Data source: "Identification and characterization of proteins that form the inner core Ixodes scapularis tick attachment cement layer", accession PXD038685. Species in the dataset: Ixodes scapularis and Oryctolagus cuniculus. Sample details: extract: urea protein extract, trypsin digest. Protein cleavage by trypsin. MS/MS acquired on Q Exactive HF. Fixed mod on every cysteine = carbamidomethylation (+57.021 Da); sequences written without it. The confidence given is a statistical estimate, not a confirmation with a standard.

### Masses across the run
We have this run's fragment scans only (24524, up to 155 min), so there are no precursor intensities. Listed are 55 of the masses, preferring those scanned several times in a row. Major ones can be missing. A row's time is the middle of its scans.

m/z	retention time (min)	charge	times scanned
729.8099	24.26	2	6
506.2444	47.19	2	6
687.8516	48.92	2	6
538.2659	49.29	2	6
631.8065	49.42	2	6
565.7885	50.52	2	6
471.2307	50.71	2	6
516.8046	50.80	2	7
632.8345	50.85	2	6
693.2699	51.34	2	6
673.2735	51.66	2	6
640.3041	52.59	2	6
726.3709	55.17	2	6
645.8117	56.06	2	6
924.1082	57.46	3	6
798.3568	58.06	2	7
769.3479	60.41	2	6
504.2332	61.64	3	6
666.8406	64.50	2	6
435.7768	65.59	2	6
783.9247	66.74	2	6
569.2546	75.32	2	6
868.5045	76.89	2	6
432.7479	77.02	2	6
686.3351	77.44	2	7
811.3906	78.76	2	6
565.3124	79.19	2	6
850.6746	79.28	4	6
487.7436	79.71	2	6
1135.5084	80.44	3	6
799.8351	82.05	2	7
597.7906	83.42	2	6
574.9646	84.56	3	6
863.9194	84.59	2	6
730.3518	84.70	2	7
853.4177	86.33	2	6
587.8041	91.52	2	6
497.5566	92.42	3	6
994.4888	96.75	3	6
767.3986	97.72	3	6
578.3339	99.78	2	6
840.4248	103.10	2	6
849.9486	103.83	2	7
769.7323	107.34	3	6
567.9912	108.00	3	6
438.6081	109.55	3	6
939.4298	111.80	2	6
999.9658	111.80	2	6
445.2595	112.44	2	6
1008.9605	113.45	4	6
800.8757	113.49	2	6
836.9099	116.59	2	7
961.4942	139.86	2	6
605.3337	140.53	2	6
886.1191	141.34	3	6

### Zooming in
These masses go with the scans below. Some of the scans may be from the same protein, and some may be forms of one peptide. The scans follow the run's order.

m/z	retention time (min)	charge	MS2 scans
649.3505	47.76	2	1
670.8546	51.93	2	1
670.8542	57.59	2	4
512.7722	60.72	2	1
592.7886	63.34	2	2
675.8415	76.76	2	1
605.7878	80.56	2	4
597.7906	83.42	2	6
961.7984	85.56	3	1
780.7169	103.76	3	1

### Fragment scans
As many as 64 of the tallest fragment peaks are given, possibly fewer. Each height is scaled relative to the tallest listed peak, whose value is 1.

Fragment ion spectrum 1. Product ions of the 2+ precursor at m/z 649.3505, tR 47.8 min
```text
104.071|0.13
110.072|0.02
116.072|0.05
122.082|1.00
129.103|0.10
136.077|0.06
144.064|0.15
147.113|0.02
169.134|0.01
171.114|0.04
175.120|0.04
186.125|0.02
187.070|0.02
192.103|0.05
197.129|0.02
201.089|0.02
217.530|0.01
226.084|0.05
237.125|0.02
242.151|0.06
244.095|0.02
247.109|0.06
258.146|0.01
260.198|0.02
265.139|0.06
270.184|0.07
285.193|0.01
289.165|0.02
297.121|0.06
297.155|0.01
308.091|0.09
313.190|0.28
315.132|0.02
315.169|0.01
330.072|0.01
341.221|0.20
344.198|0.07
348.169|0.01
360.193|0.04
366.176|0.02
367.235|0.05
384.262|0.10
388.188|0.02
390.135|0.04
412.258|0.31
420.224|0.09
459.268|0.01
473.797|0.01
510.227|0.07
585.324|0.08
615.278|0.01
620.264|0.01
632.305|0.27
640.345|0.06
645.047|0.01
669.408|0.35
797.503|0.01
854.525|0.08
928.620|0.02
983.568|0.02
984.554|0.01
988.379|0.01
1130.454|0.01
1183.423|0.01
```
Matches:
1) ENAEGKPLGINR: secure, 99%
Protein: Putative vitellogenin-2 (A0A4D5RG15)
Labelled peaks: 669.408 is y6; 420.224 is b8^2; 854.525 is y8; 297.121 is b3-18; 640.345 is prec-18^2; 226.084 is b2-18; 175.120 is y1; 244.095 is b2; 315.132 is b3; 289.165 is y2; 983.568 is y9; 797.503 is y7; 459.268 is y4

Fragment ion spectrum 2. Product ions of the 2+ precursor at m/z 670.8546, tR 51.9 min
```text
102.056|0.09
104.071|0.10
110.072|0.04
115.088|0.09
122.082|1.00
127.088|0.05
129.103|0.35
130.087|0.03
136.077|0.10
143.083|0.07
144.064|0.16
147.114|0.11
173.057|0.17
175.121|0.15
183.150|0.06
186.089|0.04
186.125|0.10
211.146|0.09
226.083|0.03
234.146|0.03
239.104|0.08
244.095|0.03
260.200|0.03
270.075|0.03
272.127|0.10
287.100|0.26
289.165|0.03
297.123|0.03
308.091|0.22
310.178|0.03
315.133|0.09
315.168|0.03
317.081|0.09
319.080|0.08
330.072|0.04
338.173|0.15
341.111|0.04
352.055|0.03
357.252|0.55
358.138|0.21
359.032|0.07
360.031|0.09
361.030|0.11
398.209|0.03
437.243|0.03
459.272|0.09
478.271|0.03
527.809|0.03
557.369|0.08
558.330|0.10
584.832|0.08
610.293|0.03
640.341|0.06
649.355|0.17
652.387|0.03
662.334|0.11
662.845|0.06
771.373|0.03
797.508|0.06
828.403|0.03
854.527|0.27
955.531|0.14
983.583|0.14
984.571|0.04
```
Against scan 1, this peptide measures about 43.01 Da heavier. Shared peaks include scan 1's y1, y2, y4, y7, y8 and y9. Moved by the same mass: that scan's b2 to 287.100, b3 to 358.138.
Matches:
1) (carb)-ENAEGKPLGINR: probable, 90%
Protein: Putative vitellogenin-2 (A0A4D5RG15)
Labelled peaks: 854.527 is y8; 287.100 is b2; 358.138 is b3; 173.057 is b1; 175.121 is y1; 983.583 is y9; 459.272 is y4; 102.056 is imm(E); 315.133 is internal-NAE; 584.832 is y11^2; 797.508 is y7; 341.111 is b3-17; 289.165 is y2; 527.809 is y10^2; 315.168 is internal-EGK; 652.387 is y6-17; 270.075 is b2-17; 297.123 is internal-NAE-18

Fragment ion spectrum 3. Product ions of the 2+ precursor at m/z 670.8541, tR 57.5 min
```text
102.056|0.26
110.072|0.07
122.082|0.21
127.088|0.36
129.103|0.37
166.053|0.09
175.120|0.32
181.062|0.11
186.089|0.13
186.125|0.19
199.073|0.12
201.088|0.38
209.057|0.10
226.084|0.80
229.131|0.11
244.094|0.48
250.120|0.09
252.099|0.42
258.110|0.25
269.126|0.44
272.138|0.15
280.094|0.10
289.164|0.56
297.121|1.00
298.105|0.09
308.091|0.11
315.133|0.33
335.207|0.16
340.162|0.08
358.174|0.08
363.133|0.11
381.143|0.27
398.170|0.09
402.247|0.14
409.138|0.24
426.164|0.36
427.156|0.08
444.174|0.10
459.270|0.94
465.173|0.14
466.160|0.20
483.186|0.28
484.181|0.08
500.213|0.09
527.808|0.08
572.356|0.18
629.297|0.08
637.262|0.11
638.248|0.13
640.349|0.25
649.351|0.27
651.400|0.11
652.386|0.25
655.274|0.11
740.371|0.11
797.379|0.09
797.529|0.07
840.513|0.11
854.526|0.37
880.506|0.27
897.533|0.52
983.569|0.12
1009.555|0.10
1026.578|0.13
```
Same precursor as scan 2, but 6 min later. A modification may sit on another residue here, which would move the fragments between the two sites. The peaks in common include scan 2's y1, y2 and y4.
Matches:
1) ENAEGK(carb)PLGINR: probable, 90%
Protein: Putative vitellogenin-2 (A0A4D5RG15)
Labelled peaks: 297.121 is b3-18; 459.270 is y4; 226.084 is b2-18; 289.164 is y2; 897.533 is y8; 244.094 is b2; 201.088 is internal-AE; 426.164 is b4-18; 315.133 is b3; 175.120 is y1; 483.186 is b5-18; 880.506 is y8-17; 102.056 is a1; 652.386 is y6-17; 258.110 is internal-AEG; 572.356 is y5; 335.207 is y6^2; 272.138 is y2-17; 402.247 is y3; 186.089 is internal-NA; 1026.578 is y9; 229.131 is internal-GK(carb); 840.513 is y7; 655.274 is b6-17; 1009.555 is y9-17; 444.174 is b4; 298.105 is b3-17; 358.174 is internal-EGK(carb); 340.162 is internal-EGK(carb)-18

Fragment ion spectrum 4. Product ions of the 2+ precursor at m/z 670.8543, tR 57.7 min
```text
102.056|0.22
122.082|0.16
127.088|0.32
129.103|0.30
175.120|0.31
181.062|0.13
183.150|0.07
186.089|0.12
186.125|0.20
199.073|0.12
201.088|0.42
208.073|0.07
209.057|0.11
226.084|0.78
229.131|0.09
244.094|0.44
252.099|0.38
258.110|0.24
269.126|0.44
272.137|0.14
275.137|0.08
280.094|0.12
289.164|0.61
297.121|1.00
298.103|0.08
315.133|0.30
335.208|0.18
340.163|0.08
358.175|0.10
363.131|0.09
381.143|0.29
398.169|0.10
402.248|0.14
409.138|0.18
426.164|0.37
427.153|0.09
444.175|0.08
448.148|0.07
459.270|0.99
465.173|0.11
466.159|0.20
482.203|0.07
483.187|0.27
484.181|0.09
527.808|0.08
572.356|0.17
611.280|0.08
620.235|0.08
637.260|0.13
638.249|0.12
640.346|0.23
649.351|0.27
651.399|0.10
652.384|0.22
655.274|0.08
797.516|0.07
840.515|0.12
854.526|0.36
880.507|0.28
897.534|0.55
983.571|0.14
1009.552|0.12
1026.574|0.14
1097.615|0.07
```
The same precursor as scan 3 and at about the same time. Recurring here: that scan's y2, y3, y4, y5, y6^2, y7, y8 and y9.
Matches:
1) ENAEGK(carb)PLGINR: probable, 90%
Protein: Putative vitellogenin-2 (A0A4D5RG15)
Labelled peaks: 297.121 is b3-18; 459.270 is y4; 226.084 is b2-18; 289.164 is y2; 897.534 is y8; 244.094 is b2; 201.088 is internal-AE; 426.164 is b4-18; 175.120 is y1; 315.133 is b3; 880.507 is y8-17; 483.187 is b5-18; 258.110 is internal-AEG; 652.384 is y6-17; 102.056 is a1; 335.208 is y6^2; 572.356 is y5; 272.137 is y2-17; 402.248 is y3; 1026.574 is y9; 186.089 is internal-NA; 1009.552 is y9-17; 840.515 is y7; 358.175 is internal-EGK(carb); 229.131 is internal-GK(carb); 427.153 is b4-17; 655.274 is b6-17; 298.103 is b3-17; 340.163 is internal-EGK(carb)-18; 444.175 is b4; 1097.615 is y10

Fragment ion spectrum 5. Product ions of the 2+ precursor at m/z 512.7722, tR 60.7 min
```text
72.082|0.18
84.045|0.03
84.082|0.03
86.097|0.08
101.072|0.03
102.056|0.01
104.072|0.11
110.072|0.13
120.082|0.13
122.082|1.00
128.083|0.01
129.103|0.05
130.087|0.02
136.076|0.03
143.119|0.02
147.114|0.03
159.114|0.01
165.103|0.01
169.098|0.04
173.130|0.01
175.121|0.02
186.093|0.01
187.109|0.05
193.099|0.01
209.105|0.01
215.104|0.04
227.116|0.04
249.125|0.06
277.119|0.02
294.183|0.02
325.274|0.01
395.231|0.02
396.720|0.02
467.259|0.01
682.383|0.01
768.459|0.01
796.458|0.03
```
Matches:
1) VDQSSITFK: probable, 85%
Protein: Putative vitellogenin-2 (A0A4D5RG15)
Labelled peaks: 72.082 is imm(V); 120.082 is imm(F); 86.097 is imm(L/I); 129.103 is y1-18; 187.109 is a2; 215.104 is b2; 147.114 is y1; 101.072 is imm(Q); 84.045 is imm(Q-17); 84.082 is imm(K-17); 395.231 is y3; 396.720 is y7-18^2; 294.183 is y2; 130.087 is y1-17; 682.383 is y6

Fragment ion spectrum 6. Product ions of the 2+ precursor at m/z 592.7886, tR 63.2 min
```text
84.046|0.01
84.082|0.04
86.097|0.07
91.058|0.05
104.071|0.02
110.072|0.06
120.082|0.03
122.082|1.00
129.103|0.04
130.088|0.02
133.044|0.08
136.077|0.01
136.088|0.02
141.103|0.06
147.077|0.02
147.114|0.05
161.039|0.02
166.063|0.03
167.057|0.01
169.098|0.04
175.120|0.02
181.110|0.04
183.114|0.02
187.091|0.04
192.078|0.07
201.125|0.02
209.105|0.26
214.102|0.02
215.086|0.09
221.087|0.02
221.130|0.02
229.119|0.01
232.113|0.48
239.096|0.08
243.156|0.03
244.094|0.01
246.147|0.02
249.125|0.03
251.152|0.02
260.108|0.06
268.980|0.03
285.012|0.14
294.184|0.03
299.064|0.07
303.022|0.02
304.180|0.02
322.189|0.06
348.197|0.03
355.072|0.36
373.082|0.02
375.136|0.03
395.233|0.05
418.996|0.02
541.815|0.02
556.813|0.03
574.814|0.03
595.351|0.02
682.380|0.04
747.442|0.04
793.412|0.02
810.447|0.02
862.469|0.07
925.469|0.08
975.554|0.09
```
Compared with scan 5, this peptide measures about 160.03 Da heavier. Recurring here: that scan's y1, y2, y3 and y6. Moved by the same mass: scan 5's b2 to 375.136 (b3 here).
Matches:
1) CVDQSSITFK: probable, 95%
Protein: Putative vitellogenin-2 (A0A4D5RG15)
Labelled peaks: 232.113 is a2; 925.469 is y8; 133.044 is a1; 86.097 is imm(L/I); 260.108 is b2; 395.233 is y3; 147.114 is y1; 129.103 is y1-18; 84.082 is imm(K-17); 682.380 is y6; 294.184 is y2; 120.082 is imm(F); 375.136 is b3; 130.088 is y1-17; 793.412 is y7-17; 595.351 is y5; 810.447 is y7; 84.046 is imm(Q-17)

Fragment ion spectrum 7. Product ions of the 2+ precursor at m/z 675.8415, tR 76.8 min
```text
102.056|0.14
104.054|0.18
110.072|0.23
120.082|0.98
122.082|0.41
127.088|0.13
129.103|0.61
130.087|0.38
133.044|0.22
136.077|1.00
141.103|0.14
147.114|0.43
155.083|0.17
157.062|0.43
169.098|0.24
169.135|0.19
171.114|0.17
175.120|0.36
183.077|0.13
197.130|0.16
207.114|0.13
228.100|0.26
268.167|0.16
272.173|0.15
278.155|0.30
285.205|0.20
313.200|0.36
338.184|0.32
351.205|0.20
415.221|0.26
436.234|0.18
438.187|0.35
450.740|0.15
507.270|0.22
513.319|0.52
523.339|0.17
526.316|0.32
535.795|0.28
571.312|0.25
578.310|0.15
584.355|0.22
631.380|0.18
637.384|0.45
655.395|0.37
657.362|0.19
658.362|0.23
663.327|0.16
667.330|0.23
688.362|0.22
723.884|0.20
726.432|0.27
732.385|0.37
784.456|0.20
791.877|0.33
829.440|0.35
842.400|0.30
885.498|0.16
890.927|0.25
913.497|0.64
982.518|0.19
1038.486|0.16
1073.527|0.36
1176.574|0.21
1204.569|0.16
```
Matches:
1) RGVPLNFECMK: secure, 99%
Protein: Putative vitellogenin-2 (A0A4D5RG15)
Labelled peaks: 120.082 is imm(F); 913.497 is b8; 129.103 is y1-18; 637.384 is b6; 147.114 is y1; 130.087 is y1-17; 313.200 is b3; 1073.527 is b9; 438.187 is y3; 278.155 is y2; 667.330 is prec-17^2; 133.044 is imm(C(cam)); 1176.574 is a10; 784.456 is b7; 285.205 is a3; 104.054 is imm(M); 523.339 is b5; 1204.569 is b10; 1038.486 is y8; 885.498 is a8; 102.056 is imm(E)

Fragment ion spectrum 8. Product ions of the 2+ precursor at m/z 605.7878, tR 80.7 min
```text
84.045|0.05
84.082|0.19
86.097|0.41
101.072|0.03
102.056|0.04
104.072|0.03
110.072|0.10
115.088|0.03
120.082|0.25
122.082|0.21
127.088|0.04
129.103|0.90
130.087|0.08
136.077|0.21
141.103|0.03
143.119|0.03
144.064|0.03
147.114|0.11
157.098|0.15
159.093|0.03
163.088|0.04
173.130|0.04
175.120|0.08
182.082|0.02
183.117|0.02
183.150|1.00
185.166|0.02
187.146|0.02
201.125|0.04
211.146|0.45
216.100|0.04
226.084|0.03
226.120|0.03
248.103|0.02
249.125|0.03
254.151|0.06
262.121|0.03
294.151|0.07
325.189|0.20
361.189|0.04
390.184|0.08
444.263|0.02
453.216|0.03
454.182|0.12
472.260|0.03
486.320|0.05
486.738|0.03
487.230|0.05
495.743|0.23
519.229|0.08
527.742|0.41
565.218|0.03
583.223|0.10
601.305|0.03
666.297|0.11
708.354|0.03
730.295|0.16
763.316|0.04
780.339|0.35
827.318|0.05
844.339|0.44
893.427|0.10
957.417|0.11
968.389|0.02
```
Matches:
1) GVPLNFECM(ox)K: secure, 99%
Protein: Putative vitellogenin-2 (A0A4D5RG15)
Labelled peaks: 183.150 is internal-PL-28; 129.103 is a2; 211.146 is internal-PL; 844.339 is y6; 527.742 is y8^2; 86.097 is imm(L/I); 780.339 is y6-64; 120.082 is imm(F); 495.743 is y8-64^2; 325.189 is internal-PLN; 84.082 is imm(K-17); 730.295 is y5; 157.098 is b2; 454.182 is y3; 957.417 is y7; 147.114 is y1; 666.297 is y5-64; 893.427 is y7-64; 583.223 is y4; 519.229 is y8-17^2; 130.087 is y1-17; 390.184 is y3-64; 294.151 is y2; 254.151 is b3; 827.318 is y6-17; 84.045 is imm(E-18); 102.056 is imm(E); 472.260 is internal-PLNF; 565.218 is y4-18; 601.305 is internal-PLNFE; 262.121 is internal-NF

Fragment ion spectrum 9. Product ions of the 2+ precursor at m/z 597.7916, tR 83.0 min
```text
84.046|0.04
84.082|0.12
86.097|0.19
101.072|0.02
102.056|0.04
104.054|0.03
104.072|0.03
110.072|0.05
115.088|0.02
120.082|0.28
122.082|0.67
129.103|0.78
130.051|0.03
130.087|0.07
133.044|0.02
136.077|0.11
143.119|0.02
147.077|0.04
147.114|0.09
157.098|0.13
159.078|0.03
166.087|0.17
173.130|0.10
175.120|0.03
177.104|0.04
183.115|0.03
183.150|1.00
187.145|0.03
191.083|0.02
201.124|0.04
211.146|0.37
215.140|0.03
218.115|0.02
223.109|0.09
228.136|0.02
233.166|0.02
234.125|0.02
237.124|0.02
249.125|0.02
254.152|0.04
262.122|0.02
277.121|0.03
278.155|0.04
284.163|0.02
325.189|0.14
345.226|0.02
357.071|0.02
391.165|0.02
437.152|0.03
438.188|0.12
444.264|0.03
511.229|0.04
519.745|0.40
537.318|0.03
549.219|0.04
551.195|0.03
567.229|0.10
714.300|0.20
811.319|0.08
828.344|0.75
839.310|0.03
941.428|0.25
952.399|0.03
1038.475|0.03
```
Against scan 8, the neutral mass is about 15.99 Da lighter. Shared peaks include scan 8's b2, b3 and y1. Moved by the same mass: that scan's y2 to 278.155, y3 to 438.188, y4 to 567.229, y5 to 714.300, y6 to 828.344.
Matches:
1) GVPLNFECMK: secure, 99%
Protein: Putative vitellogenin-2 (A0A4D5RG15)
Labelled peaks: 183.150 is internal-PL-28; 129.103 is a2; 828.344 is y6; 519.745 is y8^2; 211.146 is internal-PL; 120.082 is imm(F); 941.428 is y7; 714.300 is y5; 86.097 is imm(L/I); 325.189 is internal-PLN; 157.098 is b2; 84.082 is imm(K-17); 438.188 is y3; 567.229 is y4; 147.114 is y1; 811.319 is y6-17; 130.087 is y1-17; 511.229 is y8-17^2; 84.046 is imm(E-18); 549.219 is y4-18; 278.155 is y2; 254.152 is b3; 102.056 is imm(E); 104.054 is imm(M); 551.195 is internal-NFEC; 1038.475 is y8; 277.121 is internal-FE; 437.152 is internal-FEC; 228.136 is internal-LN; 249.125 is internal-FE-28; 262.122 is internal-NF; 234.125 is internal-NF-28; 391.165 is internal-NFE; 133.044 is imm(C(cam))

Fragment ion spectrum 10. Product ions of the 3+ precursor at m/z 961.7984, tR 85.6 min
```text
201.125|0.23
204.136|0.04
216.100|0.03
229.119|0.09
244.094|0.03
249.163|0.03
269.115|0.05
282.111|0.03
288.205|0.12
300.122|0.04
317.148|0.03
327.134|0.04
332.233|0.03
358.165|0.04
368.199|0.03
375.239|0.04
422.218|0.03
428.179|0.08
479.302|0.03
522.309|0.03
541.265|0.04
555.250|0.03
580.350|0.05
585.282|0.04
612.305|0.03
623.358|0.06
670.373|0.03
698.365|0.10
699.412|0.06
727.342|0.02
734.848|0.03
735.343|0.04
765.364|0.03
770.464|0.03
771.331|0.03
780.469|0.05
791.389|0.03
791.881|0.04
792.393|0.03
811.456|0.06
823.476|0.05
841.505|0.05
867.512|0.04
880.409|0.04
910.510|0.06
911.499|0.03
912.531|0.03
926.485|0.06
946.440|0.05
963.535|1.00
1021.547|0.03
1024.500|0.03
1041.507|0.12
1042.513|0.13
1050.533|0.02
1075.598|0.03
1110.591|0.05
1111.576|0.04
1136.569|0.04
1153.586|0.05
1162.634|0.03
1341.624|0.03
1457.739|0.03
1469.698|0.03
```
Matches:
1) DIESQLNLHYGSNCVDQSSITFK(carb)GK: uncertain, 40%
Protein: Putative vitellogenin-2 (A0A4D5RG15), if the peptide is right
Labelled peaks: 201.125 is a2; 1042.513 is y18^2; 229.119 is b2; 623.358 is y5; 910.510 is y8; 823.476 is y7; 204.136 is y2; 358.165 is b3; 375.239 is y3; 1136.569 is y10-17; 522.309 is y4; 555.250 is b5-18; 1021.547 is y9-17; 727.342 is b13-18^2; 1050.533 is b9

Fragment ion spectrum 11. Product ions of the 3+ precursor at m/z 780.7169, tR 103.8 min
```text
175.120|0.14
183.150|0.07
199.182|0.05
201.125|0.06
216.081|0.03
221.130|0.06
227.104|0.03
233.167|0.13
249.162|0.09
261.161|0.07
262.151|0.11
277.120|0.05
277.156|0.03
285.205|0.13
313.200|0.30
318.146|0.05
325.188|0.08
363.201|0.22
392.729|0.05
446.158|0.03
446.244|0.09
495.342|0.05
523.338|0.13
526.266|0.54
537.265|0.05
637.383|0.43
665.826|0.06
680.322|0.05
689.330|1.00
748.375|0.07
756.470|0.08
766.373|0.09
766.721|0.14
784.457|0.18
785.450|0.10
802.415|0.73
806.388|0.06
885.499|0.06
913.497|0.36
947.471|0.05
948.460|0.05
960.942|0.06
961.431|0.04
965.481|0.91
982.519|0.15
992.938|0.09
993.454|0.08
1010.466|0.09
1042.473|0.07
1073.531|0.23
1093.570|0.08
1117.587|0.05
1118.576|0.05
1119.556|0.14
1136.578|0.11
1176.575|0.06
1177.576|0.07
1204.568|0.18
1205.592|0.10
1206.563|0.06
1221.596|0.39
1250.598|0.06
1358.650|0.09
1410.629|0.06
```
Against scan 7, the neutral mass is about 989.46 Da heavier. Shared peaks include scan 7's b3, b5, b6, b7, b8, b9 and b10. Shifted by that mass: scan 7's y1 to 1136.578 (y8 here).
Matches:
1) RGVPLNFECMK(carb)YLYYTSR: probable, 90%
Protein: Putative vitellogenin-2 (A0A4D5RG15)
Labelled peaks: 689.330 is y5; 965.481 is y7; 802.415 is y6; 526.266 is y4; 637.383 is b6; 913.497 is b8; 313.200 is b3; 1073.531 is b9; 363.201 is y3; 784.457 is b7; 1204.568 is b10; 1119.556 is y8-17; 175.120 is y1; 523.338 is b5; 285.205 is a3; 1136.578 is y8; 262.151 is y2; 249.162 is internal-YL-28; 1358.650 is b11-17; 325.188 is internal-PLN; 1177.576 is a10+i; 885.499 is a8; 1176.575 is a10; 1250.598 is y9-17; 1410.629 is y10-17; 537.265 is b9^2; 947.471 is y7-18; 392.729 is b7^2; 1118.576 is y8-18; 948.460 is y7-17; 277.120 is internal-FE; 495.342 is a5; 277.156 is internal-YL

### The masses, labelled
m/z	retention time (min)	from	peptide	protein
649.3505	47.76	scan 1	ENAEGKPLGINR	Putative vitellogenin-2 (A0A4D5RG15)
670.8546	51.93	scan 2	(carb)-ENAEGKPLGINR	Putative vitellogenin-2 (A0A4D5RG15)
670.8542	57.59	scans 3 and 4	ENAEGK(carb)PLGINR	Putative vitellogenin-2 (A0A4D5RG15)
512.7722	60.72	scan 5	VDQSSITFK	Putative vitellogenin-2 (A0A4D5RG15)
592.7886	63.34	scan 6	CVDQSSITFK	Putative vitellogenin-2 (A0A4D5RG15)
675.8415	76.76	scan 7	RGVPLNFECMK	Putative vitellogenin-2 (A0A4D5RG15)
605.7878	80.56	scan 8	GVPLNFECM(ox)K	Putative vitellogenin-2 (A0A4D5RG15)
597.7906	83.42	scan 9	GVPLNFECMK	Putative vitellogenin-2 (A0A4D5RG15)
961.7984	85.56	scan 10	DIESQLNLHYGSNCVDQSSITFK(carb)GK (only a guess)	Putative vitellogenin-2 (A0A4D5RG15), if the peptide is right
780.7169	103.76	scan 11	RGVPLNFECMK(carb)YLYYTSR	Putative vitellogenin-2 (A0A4D5RG15)

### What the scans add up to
- Scans 1, 2, 3, 4, 5, 6, 7, 8, 9 and 11: 6 peptides of Putative vitellogenin-2 (A0A4D5RG15). These scans cover residues 1175-1184, 1199-1210 and 1229-1246 of its 1537 residues. Scan 10 may belong here too.